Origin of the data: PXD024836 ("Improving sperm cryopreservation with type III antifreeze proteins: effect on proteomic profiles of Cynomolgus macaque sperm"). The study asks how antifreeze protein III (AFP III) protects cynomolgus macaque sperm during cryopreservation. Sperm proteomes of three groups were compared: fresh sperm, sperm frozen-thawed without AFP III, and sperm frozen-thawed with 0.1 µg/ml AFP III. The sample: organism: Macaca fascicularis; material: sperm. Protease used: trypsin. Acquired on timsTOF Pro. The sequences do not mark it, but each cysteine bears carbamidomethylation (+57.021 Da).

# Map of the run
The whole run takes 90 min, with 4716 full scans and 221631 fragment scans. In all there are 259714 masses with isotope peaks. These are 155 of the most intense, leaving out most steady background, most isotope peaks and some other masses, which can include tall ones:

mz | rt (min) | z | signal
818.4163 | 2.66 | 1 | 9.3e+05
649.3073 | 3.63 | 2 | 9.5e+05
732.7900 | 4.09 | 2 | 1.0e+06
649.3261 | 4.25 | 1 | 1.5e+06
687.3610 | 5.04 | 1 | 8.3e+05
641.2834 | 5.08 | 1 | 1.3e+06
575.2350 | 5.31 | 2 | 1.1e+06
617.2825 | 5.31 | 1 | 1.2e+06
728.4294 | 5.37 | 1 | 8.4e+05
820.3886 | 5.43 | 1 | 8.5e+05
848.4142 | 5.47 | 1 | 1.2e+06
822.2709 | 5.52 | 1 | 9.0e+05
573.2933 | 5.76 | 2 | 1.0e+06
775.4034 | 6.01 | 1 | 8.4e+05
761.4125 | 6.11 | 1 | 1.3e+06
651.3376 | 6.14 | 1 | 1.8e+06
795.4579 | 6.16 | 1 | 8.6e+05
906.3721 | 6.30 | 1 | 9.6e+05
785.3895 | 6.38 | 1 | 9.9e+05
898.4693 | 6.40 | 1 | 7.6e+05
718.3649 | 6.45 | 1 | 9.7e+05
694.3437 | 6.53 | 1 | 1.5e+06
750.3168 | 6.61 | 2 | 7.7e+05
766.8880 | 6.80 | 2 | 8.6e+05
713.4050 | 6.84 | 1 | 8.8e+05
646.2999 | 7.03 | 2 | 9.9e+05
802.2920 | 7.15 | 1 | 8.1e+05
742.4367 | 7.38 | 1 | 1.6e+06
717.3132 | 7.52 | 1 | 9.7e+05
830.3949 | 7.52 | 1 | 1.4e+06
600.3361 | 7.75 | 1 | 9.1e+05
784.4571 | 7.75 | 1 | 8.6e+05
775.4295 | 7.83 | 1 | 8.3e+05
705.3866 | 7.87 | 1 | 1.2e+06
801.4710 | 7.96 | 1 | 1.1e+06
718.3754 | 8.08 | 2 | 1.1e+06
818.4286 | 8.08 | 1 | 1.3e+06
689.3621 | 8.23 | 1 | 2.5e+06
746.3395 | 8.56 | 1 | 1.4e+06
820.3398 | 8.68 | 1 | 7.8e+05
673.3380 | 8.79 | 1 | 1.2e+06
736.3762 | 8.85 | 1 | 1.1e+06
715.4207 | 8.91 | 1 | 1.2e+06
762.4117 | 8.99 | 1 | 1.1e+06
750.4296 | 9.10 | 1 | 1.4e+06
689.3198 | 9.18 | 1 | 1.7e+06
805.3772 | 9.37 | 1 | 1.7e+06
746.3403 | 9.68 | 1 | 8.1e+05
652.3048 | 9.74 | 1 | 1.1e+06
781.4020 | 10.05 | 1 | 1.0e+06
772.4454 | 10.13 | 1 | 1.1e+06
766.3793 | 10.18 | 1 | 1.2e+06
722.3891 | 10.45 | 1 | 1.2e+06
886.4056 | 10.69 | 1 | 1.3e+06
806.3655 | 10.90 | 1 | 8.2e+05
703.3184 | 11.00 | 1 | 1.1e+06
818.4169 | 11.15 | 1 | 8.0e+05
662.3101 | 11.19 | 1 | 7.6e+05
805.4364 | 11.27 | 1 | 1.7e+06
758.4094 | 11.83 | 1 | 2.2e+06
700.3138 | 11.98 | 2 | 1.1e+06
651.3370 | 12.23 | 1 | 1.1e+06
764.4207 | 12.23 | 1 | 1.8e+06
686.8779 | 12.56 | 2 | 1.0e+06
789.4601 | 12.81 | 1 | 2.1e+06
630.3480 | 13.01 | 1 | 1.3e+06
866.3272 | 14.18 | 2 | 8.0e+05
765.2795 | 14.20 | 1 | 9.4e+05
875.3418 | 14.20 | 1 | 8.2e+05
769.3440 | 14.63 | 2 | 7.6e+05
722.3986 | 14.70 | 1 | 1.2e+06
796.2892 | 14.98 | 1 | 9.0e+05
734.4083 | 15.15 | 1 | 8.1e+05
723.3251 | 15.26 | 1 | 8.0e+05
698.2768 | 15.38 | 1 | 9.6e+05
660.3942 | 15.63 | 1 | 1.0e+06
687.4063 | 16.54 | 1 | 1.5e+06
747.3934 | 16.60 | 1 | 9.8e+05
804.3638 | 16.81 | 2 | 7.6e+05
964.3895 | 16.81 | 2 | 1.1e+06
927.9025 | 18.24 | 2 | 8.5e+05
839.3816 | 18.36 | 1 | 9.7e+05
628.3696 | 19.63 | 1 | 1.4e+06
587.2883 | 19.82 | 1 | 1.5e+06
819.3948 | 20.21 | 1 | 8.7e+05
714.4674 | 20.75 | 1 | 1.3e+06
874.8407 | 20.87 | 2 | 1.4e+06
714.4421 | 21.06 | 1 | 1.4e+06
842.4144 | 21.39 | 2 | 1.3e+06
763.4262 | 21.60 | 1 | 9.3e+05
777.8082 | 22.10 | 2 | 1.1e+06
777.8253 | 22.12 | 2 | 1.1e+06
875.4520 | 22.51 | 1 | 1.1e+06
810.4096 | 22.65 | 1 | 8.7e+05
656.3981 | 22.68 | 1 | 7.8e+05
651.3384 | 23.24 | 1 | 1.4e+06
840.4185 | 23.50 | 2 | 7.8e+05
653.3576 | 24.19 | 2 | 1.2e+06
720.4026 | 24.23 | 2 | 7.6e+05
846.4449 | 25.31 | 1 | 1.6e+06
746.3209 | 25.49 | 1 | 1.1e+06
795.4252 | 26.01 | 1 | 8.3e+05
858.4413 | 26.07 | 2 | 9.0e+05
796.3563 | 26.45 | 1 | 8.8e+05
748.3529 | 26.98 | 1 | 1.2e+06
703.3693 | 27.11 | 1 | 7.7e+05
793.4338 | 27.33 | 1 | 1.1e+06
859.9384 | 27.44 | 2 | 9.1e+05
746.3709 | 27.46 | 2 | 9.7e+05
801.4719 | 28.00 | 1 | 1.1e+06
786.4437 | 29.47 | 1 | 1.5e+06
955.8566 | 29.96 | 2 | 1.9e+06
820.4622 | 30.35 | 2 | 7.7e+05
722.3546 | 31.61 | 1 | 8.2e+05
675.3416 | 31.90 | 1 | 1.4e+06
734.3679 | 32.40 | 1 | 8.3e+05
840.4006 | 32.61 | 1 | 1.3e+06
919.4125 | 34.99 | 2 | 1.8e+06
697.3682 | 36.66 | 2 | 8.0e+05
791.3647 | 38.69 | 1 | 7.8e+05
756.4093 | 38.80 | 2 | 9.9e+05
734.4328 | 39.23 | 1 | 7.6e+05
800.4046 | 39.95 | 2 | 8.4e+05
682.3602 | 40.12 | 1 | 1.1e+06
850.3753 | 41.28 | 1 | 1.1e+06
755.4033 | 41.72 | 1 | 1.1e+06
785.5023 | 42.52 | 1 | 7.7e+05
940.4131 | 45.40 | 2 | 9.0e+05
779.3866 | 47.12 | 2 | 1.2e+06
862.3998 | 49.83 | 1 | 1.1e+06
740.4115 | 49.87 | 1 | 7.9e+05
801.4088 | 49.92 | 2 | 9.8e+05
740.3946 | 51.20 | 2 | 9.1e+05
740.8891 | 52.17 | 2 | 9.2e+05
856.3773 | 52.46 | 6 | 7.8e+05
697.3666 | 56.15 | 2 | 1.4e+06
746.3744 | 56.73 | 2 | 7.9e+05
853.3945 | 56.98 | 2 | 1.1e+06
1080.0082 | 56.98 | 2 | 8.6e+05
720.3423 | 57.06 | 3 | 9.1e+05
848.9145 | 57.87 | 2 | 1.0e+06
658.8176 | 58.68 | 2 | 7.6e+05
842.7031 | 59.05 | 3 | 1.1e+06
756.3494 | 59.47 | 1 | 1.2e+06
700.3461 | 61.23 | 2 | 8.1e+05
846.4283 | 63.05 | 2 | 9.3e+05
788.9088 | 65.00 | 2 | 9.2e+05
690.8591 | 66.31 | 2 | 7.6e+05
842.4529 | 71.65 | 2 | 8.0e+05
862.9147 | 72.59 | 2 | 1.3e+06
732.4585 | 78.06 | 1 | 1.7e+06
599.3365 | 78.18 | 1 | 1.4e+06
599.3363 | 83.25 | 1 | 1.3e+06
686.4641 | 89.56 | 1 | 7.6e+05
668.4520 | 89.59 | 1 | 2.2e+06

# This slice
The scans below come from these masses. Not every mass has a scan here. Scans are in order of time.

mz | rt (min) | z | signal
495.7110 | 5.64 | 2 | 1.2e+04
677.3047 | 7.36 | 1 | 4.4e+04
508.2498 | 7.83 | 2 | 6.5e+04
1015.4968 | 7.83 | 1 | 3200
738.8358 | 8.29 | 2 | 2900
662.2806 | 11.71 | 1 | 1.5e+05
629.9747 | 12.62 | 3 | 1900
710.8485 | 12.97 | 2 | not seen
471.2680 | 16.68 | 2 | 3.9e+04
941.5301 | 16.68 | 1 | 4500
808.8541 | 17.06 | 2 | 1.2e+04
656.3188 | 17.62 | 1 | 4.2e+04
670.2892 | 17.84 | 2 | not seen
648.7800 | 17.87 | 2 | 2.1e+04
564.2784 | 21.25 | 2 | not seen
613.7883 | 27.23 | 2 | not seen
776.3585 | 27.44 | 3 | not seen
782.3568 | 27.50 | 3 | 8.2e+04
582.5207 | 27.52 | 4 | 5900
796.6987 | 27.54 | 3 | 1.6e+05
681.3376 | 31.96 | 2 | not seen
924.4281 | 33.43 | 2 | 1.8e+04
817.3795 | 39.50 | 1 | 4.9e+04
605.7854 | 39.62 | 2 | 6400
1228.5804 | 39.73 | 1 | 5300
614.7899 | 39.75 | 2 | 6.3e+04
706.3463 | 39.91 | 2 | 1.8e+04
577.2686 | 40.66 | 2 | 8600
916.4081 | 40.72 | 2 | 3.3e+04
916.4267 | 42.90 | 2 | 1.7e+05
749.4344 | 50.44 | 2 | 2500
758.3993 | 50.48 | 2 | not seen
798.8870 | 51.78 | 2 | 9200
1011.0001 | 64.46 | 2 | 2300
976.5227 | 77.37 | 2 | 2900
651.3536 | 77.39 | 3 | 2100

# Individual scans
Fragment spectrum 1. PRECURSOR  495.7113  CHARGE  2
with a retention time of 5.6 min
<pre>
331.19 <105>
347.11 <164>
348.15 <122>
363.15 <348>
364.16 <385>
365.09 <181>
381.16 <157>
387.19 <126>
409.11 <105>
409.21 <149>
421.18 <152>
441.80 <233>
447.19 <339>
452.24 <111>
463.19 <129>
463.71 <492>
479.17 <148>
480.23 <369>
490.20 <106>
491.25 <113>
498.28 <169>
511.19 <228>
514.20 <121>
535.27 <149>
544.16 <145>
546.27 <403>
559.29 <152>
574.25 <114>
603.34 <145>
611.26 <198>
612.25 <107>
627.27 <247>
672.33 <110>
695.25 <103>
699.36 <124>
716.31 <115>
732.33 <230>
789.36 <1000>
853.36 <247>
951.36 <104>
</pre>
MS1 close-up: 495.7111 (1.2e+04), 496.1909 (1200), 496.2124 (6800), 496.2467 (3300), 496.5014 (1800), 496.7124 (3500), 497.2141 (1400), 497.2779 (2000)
Explained peaks:
mz,ion
364.16,y3
511.19,y4
853.36,y7
381.16,b3
480.23,b4
627.27,b5
447.19,y4-64
546.27,y5-64
789.36,y7-64
363.15,b3-18
452.24,a4
463.71,prec-64^2
First choice: HGWVM[Oxidation]CGK
Probability: 40%

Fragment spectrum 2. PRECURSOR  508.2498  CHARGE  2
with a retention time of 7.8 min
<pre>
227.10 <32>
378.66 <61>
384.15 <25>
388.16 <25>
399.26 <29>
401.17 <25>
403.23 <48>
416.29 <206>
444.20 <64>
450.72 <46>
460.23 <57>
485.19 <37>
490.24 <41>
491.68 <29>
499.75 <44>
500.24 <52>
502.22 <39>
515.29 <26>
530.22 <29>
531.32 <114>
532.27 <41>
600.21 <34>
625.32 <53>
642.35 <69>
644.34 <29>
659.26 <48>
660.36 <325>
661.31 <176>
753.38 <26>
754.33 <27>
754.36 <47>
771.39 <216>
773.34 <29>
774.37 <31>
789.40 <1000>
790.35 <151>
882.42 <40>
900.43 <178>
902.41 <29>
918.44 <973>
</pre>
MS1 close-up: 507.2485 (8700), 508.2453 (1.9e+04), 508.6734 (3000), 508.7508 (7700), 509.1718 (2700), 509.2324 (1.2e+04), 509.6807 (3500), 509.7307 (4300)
Explained peaks:
mz,ion
416.29,y3
531.32,y4
660.36,y5
789.40,y6
918.44,y7
227.10,b2
485.19,b4
600.21,b5
378.66,b6^2
399.26,y3-17
642.35,y5-18
771.39,y6-18
900.43,y7-18
450.72,y7-18^2
401.17,internal-EDR
530.22,internal-EEDR
First choice: PEEEDRLK
Probability: 99%

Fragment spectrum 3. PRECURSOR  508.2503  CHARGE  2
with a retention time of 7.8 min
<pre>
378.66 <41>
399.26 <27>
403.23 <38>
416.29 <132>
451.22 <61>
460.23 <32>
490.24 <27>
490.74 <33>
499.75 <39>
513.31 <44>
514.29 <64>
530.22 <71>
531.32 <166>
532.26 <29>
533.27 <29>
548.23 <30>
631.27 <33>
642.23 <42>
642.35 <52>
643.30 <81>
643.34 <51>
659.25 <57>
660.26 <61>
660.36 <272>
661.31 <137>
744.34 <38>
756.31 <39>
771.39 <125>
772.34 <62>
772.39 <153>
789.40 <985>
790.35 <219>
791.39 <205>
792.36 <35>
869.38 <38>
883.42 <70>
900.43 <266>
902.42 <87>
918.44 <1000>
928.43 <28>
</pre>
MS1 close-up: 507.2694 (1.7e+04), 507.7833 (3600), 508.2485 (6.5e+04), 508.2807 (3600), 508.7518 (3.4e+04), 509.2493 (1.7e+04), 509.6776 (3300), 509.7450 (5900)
Same precursor as scan 2 and at about the same time. Recurring here: scan 2's b6^2, y3, y4, y5, y6 and y7.
Explained peaks:
mz,ion
416.29,y3
531.32,y4
660.36,y5
789.40,y6
918.44,y7
756.31,b6
378.66,b6^2
869.38,b7
399.26,y3-17
513.31,y4-18
514.29,y4-17
642.35,y5-18
643.34,y5-17
771.39,y6-18
900.43,y7-18
530.22,internal-EEDR
First choice: PEEEDRLK
Probability: 99%

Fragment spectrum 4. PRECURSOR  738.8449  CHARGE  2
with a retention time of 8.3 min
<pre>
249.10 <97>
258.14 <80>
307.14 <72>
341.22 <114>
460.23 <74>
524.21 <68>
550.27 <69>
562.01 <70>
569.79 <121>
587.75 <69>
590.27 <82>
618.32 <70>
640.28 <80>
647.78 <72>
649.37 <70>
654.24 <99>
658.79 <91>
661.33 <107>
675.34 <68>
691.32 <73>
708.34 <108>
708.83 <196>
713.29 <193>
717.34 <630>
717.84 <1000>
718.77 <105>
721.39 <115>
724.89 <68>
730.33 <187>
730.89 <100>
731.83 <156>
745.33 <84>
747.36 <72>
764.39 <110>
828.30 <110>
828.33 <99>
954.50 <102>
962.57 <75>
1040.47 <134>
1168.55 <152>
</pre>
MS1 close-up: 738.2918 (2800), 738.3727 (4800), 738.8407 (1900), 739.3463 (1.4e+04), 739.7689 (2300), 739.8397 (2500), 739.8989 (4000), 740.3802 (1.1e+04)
Explained peaks:
mz,ion
713.29,y5
828.33,y6
1040.47,y8
649.37,b5
764.39,b6
249.10,b2-17
730.33,prec-17^2
First choice: HQK[Carbamyl]LVDENYCK
Probability: 25%
Other contenders: [Carbamyl]-HQKLVDENYCK (10%)

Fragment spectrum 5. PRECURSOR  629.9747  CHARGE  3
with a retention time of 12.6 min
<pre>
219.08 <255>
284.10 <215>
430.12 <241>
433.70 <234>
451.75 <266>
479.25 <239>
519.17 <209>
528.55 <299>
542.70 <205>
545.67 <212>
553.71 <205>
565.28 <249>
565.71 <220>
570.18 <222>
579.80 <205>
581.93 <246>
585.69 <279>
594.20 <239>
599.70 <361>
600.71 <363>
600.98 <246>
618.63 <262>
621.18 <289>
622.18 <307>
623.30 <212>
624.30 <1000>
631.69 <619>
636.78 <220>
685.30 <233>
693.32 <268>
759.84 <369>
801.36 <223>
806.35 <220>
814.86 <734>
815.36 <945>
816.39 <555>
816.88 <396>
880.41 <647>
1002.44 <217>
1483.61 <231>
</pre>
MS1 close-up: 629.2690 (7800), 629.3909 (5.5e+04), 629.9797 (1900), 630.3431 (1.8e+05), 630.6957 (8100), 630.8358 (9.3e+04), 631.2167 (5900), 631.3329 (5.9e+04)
Explained peaks:
mz,ion
759.84,y12^2
816.39,y13^2
880.41,y14^2
636.78,b10^2
693.32,b11^2
814.86,b13^2
806.35,b13-17^2
624.30,prec-17^3
815.36,b13^2 iso1
First choice: KQIEEDEDREIQDIK
Probability: 90%

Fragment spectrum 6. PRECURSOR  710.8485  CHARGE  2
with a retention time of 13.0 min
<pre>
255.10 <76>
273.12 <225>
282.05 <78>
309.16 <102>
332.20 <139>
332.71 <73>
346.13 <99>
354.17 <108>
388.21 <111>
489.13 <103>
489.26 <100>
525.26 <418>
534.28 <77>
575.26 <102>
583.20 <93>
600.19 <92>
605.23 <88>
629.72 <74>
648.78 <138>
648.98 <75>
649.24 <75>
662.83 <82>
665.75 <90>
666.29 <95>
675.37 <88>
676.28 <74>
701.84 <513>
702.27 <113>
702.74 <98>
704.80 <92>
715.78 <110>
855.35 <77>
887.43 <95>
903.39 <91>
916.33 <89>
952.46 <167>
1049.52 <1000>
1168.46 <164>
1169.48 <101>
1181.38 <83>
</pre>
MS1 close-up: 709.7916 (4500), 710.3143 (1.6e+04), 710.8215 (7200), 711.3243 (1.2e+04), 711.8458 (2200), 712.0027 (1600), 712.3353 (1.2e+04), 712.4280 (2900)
Explained peaks:
mz,ion
388.21,y4
489.26,y5
675.37,y7
952.46,y9
1049.52,y10
525.26,y10^2
273.12,b3
255.10,b3-18
354.17,b4-18
701.84,prec-18^2
First choice: QGSVPYNSVTGPSK
Probability: 90%

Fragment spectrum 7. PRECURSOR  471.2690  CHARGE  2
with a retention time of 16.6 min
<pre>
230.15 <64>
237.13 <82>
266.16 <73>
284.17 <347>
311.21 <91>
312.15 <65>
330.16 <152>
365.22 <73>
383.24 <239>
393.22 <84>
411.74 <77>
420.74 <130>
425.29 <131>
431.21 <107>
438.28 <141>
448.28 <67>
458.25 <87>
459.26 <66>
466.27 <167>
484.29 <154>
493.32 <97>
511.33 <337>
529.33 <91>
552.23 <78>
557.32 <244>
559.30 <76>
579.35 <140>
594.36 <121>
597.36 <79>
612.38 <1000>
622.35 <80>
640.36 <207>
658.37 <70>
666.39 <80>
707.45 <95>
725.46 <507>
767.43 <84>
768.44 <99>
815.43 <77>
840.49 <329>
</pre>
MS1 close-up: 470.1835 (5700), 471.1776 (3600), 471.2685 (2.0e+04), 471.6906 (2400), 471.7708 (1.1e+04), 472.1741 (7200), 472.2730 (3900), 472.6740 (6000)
Explained peaks:
mz,ion
284.17,y2
383.24,y3
511.33,y4
612.38,y5
725.46,y6
840.49,y7
420.74,y7^2
330.16,b3
431.21,b4
559.30,b5
658.37,b6
266.16,y2-18
365.22,y3-18
493.32,y4-18
594.36,y5-18
707.45,y6-18
411.74,y7-18^2
312.15,b3-18
640.36,b6-18
230.15,internal-TK
237.13,internal-VH
466.27,internal-TKVH
First choice: TDLTKVHK
Probability: 99%

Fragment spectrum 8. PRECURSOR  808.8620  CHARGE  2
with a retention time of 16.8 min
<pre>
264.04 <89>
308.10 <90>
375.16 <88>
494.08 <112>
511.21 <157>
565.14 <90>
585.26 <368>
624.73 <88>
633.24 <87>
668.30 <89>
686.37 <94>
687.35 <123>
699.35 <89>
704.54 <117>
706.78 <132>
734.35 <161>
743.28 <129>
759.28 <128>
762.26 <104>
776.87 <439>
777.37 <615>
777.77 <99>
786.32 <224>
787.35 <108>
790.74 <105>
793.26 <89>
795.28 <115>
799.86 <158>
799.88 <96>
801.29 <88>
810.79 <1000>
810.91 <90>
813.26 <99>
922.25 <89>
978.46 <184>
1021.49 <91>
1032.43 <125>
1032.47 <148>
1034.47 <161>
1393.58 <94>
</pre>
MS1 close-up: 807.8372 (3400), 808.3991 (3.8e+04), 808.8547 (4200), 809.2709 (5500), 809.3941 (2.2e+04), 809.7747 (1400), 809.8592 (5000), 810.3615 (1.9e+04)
Explained peaks: nothing assigned
First choice: no confident match

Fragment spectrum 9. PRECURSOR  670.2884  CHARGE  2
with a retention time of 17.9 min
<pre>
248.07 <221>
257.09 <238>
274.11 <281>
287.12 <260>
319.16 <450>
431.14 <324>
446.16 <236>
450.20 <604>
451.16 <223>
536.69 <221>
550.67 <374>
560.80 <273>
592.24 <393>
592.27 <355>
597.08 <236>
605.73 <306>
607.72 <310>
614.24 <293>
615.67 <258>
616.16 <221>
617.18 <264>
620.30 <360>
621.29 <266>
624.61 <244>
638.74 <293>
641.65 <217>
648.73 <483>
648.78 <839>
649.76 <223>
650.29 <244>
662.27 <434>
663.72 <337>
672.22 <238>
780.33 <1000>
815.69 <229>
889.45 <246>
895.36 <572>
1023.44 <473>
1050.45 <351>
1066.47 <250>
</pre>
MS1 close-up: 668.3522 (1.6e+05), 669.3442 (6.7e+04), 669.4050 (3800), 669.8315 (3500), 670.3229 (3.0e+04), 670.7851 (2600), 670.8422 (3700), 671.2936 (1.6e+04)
Explained peaks: nothing assigned
First choice: unassigned

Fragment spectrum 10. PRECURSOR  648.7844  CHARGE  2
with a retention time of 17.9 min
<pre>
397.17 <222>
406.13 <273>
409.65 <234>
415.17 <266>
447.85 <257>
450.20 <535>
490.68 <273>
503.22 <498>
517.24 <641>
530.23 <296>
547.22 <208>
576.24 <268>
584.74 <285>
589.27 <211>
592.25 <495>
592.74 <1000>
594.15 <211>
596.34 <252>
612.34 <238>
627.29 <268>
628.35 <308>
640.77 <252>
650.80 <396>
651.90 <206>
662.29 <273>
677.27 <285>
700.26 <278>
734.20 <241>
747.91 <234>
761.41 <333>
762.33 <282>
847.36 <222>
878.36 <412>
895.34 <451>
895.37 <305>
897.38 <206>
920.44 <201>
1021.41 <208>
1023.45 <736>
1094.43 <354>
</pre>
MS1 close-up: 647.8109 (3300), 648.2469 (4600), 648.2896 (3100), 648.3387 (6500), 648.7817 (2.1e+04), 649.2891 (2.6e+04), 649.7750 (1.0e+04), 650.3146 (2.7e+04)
Explained peaks:
mz,ion
450.20,y4
895.37,y8
1023.45,y9
592.25,y10^2
517.24,b4
677.27,b5
847.36,b7
547.22,b9^2
762.33,y7-18
503.22,y9-18^2
First choice: LCKDCGIMDGK
Probability: 99%

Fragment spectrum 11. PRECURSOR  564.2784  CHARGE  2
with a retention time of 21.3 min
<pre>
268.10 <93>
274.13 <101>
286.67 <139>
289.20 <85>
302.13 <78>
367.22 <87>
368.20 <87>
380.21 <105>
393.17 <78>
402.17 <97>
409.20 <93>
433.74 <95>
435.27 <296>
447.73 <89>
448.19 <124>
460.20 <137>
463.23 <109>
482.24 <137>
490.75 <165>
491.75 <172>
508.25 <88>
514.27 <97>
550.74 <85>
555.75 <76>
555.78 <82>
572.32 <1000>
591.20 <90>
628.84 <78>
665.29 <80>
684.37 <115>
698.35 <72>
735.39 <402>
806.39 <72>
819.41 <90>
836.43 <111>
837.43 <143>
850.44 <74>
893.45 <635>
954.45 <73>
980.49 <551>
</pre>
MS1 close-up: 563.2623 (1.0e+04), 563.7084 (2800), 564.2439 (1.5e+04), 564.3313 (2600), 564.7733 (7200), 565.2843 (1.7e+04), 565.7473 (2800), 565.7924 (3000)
Explained peaks:
mz,ion
435.27,y3
572.32,y4
286.67,y4^2
735.39,y5
368.20,y5^2
836.43,y6
893.45,y7
980.49,y8
490.75,y8^2
393.17,b4
819.41,y6-17
482.24,y8-17^2
555.78,prec-17^2
First choice: FSGTYHFLR
Probability: 99%

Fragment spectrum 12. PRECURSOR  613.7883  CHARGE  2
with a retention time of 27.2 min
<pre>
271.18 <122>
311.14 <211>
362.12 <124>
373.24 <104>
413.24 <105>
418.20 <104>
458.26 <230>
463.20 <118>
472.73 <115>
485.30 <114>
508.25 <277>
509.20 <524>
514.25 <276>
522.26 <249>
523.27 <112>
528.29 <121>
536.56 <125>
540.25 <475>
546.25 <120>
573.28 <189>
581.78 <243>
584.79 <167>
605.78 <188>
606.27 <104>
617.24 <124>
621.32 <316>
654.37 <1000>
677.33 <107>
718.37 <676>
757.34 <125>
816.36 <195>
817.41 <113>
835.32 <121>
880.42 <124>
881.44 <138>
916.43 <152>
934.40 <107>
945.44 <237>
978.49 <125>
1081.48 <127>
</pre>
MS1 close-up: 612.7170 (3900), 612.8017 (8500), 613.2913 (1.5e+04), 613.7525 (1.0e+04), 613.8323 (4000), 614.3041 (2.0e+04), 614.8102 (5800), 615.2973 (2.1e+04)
Explained peaks:
mz,ion
522.26,y4
621.32,y5
718.37,y6
916.43,y8
540.25,y9^2
311.14,b2
509.20,b4
458.26,y4-64
508.25,y9-64^2
816.36,b7-18
581.78,prec-64^2
First choice: FYT[Dehydrated]DPVEM[Oxidation]VK
Probability: 55%
Other contenders: FYTD[Dehydrated]PVEM[Oxidation]VK (35%)

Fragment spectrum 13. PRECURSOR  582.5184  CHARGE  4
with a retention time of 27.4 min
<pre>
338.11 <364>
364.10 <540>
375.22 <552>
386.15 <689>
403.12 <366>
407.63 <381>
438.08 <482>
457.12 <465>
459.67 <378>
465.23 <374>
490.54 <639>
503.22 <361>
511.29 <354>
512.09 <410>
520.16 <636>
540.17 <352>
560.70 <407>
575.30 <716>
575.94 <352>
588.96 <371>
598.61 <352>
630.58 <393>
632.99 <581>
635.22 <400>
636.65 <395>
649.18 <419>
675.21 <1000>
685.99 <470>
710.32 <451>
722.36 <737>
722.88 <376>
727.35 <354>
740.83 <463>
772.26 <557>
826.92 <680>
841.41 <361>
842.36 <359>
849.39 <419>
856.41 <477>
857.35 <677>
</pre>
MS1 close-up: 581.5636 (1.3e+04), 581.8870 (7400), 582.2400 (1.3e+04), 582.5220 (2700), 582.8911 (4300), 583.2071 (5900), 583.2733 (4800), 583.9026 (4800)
Explained peaks: nothing assigned
First choice: unassigned

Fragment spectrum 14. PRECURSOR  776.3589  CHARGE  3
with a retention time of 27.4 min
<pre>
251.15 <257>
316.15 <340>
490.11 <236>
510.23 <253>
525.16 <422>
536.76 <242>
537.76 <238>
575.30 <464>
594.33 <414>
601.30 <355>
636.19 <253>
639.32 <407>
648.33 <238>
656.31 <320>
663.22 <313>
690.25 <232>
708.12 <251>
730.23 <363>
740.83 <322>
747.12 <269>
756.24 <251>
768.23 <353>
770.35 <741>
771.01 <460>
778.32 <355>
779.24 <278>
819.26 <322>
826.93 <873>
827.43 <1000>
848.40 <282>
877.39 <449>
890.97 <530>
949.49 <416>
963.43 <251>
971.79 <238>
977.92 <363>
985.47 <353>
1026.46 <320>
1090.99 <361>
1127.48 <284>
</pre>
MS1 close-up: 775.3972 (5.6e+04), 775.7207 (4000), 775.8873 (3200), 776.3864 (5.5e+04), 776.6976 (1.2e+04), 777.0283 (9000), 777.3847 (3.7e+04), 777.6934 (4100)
Explained peaks:
mz,ion
575.30,y5
985.47,y8
536.76,y9^2
826.93,y14^2
890.97,y15^2
1127.48,b9
1026.46,b17^2
1090.99,b18^2
656.31,y11-18^2
770.35,prec-18^3
827.43,y14^2 iso1
First choice: [Glu->pyro-Glu]-ECCDKPLLEKSHCIAEVEK
Probability: 35%

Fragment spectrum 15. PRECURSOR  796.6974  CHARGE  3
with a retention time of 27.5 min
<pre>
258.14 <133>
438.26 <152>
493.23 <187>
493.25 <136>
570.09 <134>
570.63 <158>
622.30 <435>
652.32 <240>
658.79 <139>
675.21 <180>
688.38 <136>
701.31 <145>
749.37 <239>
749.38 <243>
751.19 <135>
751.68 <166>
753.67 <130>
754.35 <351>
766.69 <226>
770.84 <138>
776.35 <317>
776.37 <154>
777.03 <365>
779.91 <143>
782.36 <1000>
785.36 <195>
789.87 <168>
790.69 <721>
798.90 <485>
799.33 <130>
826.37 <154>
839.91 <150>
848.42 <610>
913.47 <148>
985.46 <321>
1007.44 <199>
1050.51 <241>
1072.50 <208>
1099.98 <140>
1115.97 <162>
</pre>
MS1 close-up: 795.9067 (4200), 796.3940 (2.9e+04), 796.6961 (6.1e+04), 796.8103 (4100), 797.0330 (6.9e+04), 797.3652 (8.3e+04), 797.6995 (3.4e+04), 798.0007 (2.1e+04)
Explained peaks:
mz,ion
688.38,y6
848.42,y7
985.46,y8
493.25,y8^2
1072.50,y9
622.30,y10^2
658.79,b10^2
770.84,b12^2
1007.44,b16^2
258.14,y2-18
839.91,y14-17^2
675.21,b5-18
790.69,prec-18^3
First choice: ECCDKPLLEK[Carbamyl]SHCIAEVEK
Probability: 40%

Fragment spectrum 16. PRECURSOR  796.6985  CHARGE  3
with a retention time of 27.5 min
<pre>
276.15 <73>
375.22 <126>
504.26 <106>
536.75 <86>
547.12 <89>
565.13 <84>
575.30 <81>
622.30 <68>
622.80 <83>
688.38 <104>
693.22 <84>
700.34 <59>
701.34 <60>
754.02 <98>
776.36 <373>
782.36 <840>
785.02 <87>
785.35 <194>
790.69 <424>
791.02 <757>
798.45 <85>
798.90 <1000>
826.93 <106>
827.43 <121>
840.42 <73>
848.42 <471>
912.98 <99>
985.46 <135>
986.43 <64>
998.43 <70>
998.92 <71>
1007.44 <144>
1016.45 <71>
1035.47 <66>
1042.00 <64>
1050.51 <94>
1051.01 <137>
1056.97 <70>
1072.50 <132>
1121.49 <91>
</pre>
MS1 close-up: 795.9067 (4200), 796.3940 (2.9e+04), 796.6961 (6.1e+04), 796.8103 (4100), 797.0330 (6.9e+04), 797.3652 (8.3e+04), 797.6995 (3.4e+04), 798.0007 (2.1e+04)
Explained peaks:
mz,ion
276.15,y2
375.22,y3
504.26,y4
575.30,y5
688.38,y6
985.46,y8
1072.50,y9
536.75,y9^2
622.30,y10^2
700.34,y17^3
565.13,b4
693.22,b5
1016.45,b8
1007.44,b16^2
1056.97,b17^2
1121.49,b18^2
547.12,b4-18
998.43,b8-18
998.92,b16-17^2
790.69,prec-18^3
791.02,prec-17^3
622.80,y10^2 iso1
First choice: ECCDKPLLEK[Carbamyl]SHCIAEVEK
Probability: 90%

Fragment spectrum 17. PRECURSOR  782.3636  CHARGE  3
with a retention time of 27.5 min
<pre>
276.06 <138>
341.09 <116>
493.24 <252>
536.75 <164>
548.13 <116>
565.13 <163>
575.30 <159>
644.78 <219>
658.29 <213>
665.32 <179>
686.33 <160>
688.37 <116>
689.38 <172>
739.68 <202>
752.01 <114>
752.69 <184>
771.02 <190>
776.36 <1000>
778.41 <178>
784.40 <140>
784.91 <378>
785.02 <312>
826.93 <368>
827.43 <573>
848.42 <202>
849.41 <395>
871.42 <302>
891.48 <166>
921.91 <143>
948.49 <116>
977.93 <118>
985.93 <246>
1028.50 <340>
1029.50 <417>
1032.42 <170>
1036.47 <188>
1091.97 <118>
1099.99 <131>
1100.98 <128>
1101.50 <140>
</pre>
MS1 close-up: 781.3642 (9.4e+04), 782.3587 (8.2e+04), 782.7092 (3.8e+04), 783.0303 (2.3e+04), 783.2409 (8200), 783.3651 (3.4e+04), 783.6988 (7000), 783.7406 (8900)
Compared with scan 16, this peptide measures about 43.00 Da lighter. Shared peaks include that scan's b4, y5, y6 and y9^2. Moved by the same mass, divided by the ion's charge: scan 16's b16^2 to 985.93, b18^2 to 1099.99.
Explained peaks:
mz,ion
575.30,y5
688.37,y6
848.42,y7
493.24,y8^2
536.75,y9^2
665.32,y11^2
778.41,y13^2
826.93,y14^2
948.49,y16^2
1028.50,y17^2
565.13,b4
985.93,b16^2
1099.99,b18^2
776.36,prec-18^3
827.43,y14^2 iso1
First choice: ECCDKPLLEKSHCIAEVEK
Probability: 99%

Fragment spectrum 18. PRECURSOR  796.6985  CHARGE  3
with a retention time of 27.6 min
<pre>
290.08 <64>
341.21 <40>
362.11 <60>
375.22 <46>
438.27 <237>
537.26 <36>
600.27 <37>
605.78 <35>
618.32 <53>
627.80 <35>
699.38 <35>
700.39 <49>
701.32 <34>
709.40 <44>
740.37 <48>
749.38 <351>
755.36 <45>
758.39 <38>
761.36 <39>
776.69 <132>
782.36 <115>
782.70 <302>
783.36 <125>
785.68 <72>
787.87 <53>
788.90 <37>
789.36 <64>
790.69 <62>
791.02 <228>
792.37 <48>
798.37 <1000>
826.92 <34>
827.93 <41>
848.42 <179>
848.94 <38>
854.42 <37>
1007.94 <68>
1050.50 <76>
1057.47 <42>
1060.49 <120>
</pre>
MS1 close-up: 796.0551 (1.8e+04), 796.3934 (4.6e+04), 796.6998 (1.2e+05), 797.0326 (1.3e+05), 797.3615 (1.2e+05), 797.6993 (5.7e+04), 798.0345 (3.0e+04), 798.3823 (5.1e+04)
Explained peaks: nothing assigned
First choice: not identified

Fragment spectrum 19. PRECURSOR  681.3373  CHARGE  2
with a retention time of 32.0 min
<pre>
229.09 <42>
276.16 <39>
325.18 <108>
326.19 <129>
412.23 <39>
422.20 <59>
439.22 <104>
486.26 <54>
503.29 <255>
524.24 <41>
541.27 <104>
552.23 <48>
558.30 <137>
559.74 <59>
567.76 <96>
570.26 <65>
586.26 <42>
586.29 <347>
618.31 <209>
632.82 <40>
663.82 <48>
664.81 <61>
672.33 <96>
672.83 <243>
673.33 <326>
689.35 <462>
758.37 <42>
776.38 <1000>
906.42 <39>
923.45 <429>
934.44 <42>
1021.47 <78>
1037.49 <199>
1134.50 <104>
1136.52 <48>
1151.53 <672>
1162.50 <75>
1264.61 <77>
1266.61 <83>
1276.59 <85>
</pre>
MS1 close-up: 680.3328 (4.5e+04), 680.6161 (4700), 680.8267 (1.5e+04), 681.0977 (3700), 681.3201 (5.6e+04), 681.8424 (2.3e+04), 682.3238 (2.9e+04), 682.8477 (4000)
Explained peaks:
mz,ion
276.16,y2
503.29,y4
618.31,y5
689.35,y6
776.38,y7
923.45,y8
1037.49,y9
1151.53,y10
1264.61,y11
632.82,y11^2
325.18,b3
439.22,b4
586.29,b5
673.33,b6
486.26,y4-17
758.37,y7-18
906.42,y8-17
1134.50,y10-17
567.76,y10-17^2
422.20,b4-17
558.30,a5
672.33,prec-18^2
672.83,prec-17^2
229.09,internal-NN
First choice: PLNNFSADQVTR
Probability: 99%

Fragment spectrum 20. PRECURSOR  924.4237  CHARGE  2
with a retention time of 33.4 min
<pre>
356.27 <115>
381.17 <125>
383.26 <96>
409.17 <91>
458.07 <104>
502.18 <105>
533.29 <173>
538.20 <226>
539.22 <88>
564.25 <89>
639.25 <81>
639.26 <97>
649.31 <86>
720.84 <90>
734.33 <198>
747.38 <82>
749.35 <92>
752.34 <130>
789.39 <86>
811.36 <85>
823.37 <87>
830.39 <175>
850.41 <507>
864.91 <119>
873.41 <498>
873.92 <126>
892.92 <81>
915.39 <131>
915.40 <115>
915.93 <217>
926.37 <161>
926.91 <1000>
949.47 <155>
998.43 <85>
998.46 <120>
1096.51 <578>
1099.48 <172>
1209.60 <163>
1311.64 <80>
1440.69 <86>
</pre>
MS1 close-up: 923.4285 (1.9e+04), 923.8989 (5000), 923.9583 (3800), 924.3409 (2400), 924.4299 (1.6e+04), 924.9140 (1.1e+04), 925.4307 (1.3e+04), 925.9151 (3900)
Explained peaks:
mz,ion
533.29,y5
749.35,y7
850.41,y8
949.47,y9
1096.51,y10
1209.60,y11
830.39,y15^2
409.17,b4
538.20,b5
639.26,b6
752.34,b7
998.46,b9
1099.48,b10
734.33,b7-18
915.40,prec-18^2
915.93,prec-17^2
First choice: STGYETLM[Oxidation]VTSEDGITK
Probability: 99%

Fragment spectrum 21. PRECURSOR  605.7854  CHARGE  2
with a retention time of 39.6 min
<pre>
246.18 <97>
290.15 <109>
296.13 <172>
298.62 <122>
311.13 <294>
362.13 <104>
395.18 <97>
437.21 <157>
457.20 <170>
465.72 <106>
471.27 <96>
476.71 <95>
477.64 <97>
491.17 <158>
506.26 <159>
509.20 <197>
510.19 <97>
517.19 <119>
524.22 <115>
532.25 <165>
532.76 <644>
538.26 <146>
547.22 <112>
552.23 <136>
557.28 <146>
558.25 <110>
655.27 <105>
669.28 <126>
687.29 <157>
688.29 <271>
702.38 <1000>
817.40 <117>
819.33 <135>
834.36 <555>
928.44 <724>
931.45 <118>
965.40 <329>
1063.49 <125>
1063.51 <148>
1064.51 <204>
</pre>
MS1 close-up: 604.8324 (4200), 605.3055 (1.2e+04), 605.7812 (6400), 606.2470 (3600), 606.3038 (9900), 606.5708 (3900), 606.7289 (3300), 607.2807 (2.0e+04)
Explained peaks:
mz,ion
246.18,y2
506.26,y4
702.38,y6
817.40,y7
1063.51,y9
532.25,y9^2
311.13,b2
509.20,b4
834.36,b7
965.40,b8
362.13,internal-YT[Dehydrated]D
First choice: FYT[Dehydrated]DPVEMVK
Probability: 85%

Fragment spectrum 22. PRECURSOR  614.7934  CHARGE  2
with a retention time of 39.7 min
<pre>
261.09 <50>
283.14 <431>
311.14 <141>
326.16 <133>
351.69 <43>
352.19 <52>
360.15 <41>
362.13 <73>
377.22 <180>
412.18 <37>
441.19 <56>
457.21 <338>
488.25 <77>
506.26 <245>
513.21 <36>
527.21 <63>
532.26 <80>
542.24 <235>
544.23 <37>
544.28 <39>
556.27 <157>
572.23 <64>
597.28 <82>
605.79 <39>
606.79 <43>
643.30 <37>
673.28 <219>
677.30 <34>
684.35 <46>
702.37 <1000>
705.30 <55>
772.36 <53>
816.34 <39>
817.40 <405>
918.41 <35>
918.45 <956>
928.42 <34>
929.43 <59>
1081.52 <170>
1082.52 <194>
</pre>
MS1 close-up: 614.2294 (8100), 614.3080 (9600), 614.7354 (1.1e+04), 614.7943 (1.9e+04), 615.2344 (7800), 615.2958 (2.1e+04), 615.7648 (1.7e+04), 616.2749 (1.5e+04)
Against scan 21, the neutral mass is about 18.02 Da heavier. The peaks in common include that scan's b2, y4, y6 and y7. Shifted by that mass: scan 21's b4 to 527.21, y9 to 1081.52.
Explained peaks:
mz,ion
377.22,y3
506.26,y4
702.37,y6
351.69,y6^2
817.40,y7
918.45,y8
1081.52,y9
311.14,b2
412.18,b3
527.21,b4
488.25,y4-18
684.35,y6-18
532.26,y9-18^2
283.14,a2
605.79,prec-18^2
261.09,internal-EM
326.16,internal-PVE
360.15,internal-VEM
441.19,internal-DPVE
457.21,internal-PVEM
556.27,internal-PVEMV
1082.52,y9 iso1
First choice: FYTDPVEMVK
Probability: 99%

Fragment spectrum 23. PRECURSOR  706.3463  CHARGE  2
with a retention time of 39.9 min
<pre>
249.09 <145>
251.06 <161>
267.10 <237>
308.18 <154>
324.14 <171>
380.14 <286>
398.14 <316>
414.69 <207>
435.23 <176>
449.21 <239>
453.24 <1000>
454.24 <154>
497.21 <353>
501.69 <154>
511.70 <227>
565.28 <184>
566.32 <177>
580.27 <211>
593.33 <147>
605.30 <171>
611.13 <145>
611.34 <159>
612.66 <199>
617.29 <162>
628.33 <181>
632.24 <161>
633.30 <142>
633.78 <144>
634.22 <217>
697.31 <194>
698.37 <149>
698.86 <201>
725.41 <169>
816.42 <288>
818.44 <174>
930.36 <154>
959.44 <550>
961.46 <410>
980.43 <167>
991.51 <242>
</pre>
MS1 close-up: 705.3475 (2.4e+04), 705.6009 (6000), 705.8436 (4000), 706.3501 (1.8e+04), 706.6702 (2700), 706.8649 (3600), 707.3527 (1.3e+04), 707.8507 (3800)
Explained peaks:
mz,ion
453.24,y4
566.32,y5
816.42,y7
267.10,b2
398.14,b3
497.21,b4
959.44,b8
435.23,y4-18
249.09,b2-18
380.14,b3-18
414.69,b7-18^2
First choice: HEMVVSYLPLSH
Probability: 99%

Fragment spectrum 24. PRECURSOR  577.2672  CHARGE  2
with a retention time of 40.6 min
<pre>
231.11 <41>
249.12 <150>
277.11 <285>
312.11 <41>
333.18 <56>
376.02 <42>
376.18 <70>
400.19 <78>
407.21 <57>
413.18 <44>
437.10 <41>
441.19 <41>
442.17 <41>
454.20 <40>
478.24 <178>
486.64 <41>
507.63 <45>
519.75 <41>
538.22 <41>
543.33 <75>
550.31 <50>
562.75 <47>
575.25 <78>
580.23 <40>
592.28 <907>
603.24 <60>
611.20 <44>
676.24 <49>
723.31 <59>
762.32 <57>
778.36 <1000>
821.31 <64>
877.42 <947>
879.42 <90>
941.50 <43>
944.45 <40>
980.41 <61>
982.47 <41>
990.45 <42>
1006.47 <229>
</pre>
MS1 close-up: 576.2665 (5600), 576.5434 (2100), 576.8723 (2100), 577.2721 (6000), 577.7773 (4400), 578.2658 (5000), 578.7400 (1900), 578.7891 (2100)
Explained peaks:
mz,ion
407.21,y3
478.24,y4
592.28,y5
778.36,y6
877.42,y7
1006.47,y8
277.11,b2
376.18,b3
231.11,y4-17^2
575.25,y5-17
249.12,a2
400.19,internal-VWN
First choice: FEVWNAMTR
Probability: 99%

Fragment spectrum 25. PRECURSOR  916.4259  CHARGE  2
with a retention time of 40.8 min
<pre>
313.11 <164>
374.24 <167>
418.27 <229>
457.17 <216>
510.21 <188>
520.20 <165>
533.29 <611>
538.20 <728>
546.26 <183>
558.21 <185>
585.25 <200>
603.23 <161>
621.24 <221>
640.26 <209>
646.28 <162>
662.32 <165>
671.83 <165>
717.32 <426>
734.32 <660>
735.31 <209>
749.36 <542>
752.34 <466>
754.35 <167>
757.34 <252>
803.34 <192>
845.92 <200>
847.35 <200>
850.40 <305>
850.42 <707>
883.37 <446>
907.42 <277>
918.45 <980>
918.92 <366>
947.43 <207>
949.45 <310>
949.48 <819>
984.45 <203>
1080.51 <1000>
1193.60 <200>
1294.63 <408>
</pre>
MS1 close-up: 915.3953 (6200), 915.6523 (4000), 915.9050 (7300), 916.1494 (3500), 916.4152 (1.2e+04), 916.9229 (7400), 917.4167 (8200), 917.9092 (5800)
Against scan 20, the neutral mass is about 16.00 Da lighter. Shared peaks include scan 20's b5, b7, y5, y7, y8 and y9. Moved by the same mass: scan 20's y10 to 1080.51, y11 to 1193.60.
Explained peaks:
mz,ion
418.27,y4
533.29,y5
662.32,y6
749.36,y7
850.42,y8
949.48,y9
1080.51,y10
1193.60,y11
1294.63,y12
538.20,b5
752.34,b7
883.37,b8
520.20,b5-18
621.24,b6-18
734.32,b7-18
510.21,a5
907.42,prec-18^2
First choice: STGYETLMVTSEDGITK
Probability: 99%

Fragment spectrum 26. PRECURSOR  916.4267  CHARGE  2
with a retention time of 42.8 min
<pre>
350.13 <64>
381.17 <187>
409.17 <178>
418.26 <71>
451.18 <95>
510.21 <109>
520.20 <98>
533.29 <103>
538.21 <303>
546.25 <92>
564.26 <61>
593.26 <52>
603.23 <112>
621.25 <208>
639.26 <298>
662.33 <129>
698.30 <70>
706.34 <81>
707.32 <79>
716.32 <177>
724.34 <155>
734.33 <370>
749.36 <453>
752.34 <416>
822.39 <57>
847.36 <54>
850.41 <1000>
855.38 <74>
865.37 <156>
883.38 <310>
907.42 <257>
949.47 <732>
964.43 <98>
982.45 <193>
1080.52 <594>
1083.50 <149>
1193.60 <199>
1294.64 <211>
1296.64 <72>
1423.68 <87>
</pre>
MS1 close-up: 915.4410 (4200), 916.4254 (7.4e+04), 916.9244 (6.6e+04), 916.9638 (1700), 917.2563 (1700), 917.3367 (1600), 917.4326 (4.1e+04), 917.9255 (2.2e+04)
Same precursor as scan 25, but 2 min later. Recurring here: scan 25's y5, y6, y7, y8, y9, y10, y11 and y12.
Explained peaks:
mz,ion
418.26,y4
533.29,y5
662.33,y6
749.36,y7
850.41,y8
949.47,y9
1080.52,y10
1193.60,y11
1294.64,y12
1423.68,y13
822.39,y15^2
409.17,b4
538.21,b5
639.26,b6
752.34,b7
883.38,b8
982.45,b9
1083.50,b10
520.20,b5-18
621.25,b6-18
734.33,b7-18
865.37,b8-18
964.43,b9-18
381.17,a4
510.21,a5
724.34,a7
855.38,a8
907.42,prec-18^2
350.13,internal-GYE
451.18,internal-TGYE
First choice: STGYETLMVTSEDGITK
Probability: 99%

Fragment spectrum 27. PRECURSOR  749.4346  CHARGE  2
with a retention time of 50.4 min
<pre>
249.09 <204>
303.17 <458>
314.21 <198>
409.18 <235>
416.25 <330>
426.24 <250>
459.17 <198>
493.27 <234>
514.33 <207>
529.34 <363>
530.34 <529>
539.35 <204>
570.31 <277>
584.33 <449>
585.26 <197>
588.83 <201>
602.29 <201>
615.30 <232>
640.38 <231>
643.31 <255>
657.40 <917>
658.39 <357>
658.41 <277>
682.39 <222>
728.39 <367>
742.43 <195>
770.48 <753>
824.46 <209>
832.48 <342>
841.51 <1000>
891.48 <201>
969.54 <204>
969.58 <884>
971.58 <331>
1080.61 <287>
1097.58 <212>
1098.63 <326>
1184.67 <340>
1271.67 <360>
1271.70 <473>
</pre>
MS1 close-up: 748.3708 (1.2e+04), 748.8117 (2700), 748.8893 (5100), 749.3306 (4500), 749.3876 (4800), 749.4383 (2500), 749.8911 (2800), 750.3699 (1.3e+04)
Explained peaks:
mz,ion
303.17,y2
416.25,y3
529.34,y4
657.40,y5
770.48,y6
841.51,y7
969.58,y8
1184.67,y10
1271.70,y11
314.21,b3
728.39,b7
969.54,b9
640.38,y5-17
1080.61,y9-17
584.33,y10-17^2
824.46,b8-17
First choice: ILSSQQALQLLQR
Probability: 99%

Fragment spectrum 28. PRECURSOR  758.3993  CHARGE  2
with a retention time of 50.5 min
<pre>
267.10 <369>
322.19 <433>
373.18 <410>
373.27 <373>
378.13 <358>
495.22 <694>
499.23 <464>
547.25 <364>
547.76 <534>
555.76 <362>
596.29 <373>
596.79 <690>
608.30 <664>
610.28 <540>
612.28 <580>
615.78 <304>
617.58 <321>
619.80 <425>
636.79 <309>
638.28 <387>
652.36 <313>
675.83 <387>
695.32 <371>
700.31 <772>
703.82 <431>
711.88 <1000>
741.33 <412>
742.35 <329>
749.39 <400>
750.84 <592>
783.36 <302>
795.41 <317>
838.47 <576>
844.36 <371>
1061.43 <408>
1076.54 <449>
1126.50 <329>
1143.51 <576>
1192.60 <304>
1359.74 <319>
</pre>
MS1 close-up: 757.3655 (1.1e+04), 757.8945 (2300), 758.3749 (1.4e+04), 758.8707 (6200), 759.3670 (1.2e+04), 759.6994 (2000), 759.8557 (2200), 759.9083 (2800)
Explained peaks:
mz,ion
267.10,b2
495.22,b4
608.30,b5
1143.51,b10
378.13,b3-18
619.80,b11-18^2
749.39,prec-18^2
First choice: HEEVIATAYEIIK
Probability: 40%

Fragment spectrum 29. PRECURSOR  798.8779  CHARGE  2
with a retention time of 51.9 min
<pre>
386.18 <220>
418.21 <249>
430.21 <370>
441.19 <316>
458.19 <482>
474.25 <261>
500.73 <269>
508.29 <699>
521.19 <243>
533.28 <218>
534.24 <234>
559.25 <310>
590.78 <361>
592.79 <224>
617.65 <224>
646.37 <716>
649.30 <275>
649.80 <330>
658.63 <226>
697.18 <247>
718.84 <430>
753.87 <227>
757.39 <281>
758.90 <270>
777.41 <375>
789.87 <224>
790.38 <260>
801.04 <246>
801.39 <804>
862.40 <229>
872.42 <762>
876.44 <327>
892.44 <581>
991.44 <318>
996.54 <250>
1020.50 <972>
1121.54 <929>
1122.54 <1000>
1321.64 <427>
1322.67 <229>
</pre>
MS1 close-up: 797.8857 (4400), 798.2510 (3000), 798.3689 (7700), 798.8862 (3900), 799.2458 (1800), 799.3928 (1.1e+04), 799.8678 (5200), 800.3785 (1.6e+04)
Explained peaks:
mz,ion
533.28,y5
646.37,y6
777.41,y7
892.44,y8
1020.50,y9
1121.54,y10
1321.64,y12
559.25,b6-18
789.87,prec-18^2
1122.54,y10 iso1
First choice: SGMSLTQDMLSGELK
Probability: 90%

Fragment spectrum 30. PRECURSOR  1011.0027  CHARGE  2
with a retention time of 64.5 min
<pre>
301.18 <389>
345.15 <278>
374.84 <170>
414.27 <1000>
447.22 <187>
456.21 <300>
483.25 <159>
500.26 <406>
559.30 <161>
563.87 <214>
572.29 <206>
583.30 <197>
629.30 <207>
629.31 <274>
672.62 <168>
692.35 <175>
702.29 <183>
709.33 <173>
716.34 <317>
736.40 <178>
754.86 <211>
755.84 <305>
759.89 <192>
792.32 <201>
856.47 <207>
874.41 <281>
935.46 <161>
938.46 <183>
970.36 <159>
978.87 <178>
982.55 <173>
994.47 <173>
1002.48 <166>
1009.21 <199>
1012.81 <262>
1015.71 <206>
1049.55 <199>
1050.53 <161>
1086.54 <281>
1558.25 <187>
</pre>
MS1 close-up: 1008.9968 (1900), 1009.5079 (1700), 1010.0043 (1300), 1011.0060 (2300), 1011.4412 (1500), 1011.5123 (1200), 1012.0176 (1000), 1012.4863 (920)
Explained peaks:
mz,ion
301.18,y3
414.27,y4
935.46,y8
500.26,b5
629.31,b6
716.34,b7
874.41,b9
1086.54,b11
1002.48,prec-17^2
First choice: VGETIESGTVIFCDVLPGK
Probability: 90%

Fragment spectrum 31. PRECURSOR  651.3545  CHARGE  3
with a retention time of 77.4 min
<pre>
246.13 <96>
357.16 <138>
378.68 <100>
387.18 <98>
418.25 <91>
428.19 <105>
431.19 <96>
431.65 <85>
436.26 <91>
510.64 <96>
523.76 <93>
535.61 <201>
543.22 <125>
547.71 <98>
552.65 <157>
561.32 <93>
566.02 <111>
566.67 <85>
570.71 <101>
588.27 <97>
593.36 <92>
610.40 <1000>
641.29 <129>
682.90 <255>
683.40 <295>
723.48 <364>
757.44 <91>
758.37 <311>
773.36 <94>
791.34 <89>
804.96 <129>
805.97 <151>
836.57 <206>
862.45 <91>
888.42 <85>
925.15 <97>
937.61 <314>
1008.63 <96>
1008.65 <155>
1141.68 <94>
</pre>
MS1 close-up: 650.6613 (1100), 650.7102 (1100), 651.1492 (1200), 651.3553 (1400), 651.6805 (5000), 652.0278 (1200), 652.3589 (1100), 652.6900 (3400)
Explained peaks:
mz,ion
610.40,y5
723.48,y6
836.57,y7
937.61,y8
1008.65,y9
682.90,y12^2
804.96,y14^2
588.27,b5
593.36,y5-17
357.16,internal-PQM
428.19,internal-PQMA
683.40,y12^2 iso1
First choice: DIDPFPQMATLLPLRPK
Probability: 90%

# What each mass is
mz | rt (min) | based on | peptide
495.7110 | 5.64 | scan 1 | HGWVM[Oxidation]CGK (only a guess)
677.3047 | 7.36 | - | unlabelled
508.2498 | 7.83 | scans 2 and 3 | PEEEDRLK
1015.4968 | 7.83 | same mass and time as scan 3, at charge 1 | PEEEDRLK
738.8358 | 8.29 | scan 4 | HQK[Carbamyl]LVDENYCK (only a guess)
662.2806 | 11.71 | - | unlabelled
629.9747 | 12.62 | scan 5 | KQIEEDEDREIQDIK
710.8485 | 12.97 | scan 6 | QGSVPYNSVTGPSK
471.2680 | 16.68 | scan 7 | TDLTKVHK
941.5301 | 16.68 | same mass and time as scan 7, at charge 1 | TDLTKVHK
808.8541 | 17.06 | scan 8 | unlabelled
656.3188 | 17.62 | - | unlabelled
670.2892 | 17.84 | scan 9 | unlabelled
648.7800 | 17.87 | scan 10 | LCKDCGIMDGK
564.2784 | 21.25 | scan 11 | FSGTYHFLR
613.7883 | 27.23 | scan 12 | FYT[Dehydrated]DPVEM[Oxidation]VK (site uncertain)
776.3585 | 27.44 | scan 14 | [Glu->pyro-Glu]-ECCDKPLLEKSHCIAEVEK (only a guess)
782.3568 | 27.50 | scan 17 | ECCDKPLLEKSHCIAEVEK
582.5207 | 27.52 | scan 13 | unlabelled
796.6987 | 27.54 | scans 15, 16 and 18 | ECCDKPLLEK[Carbamyl]SHCIAEVEK
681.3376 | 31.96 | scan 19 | PLNNFSADQVTR
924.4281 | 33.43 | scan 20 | STGYETLM[Oxidation]VTSEDGITK
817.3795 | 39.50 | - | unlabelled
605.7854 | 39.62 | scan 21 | FYT[Dehydrated]DPVEMVK
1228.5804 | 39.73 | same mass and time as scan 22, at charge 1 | FYTDPVEMVK
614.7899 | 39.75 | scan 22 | FYTDPVEMVK
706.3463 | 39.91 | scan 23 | HEMVVSYLPLSH
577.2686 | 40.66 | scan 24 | FEVWNAMTR
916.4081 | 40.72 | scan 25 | STGYETLMVTSEDGITK
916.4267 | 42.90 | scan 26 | STGYETLMVTSEDGITK
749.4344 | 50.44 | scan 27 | ILSSQQALQLLQR
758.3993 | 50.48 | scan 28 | HEEVIATAYEIIK (only a guess)
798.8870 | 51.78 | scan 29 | SGMSLTQDMLSGELK
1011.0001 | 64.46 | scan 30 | VGETIESGTVIFCDVLPGK
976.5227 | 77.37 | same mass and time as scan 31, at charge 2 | DIDPFPQMATLLPLRPK
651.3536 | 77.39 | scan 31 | DIDPFPQMATLLPLRPK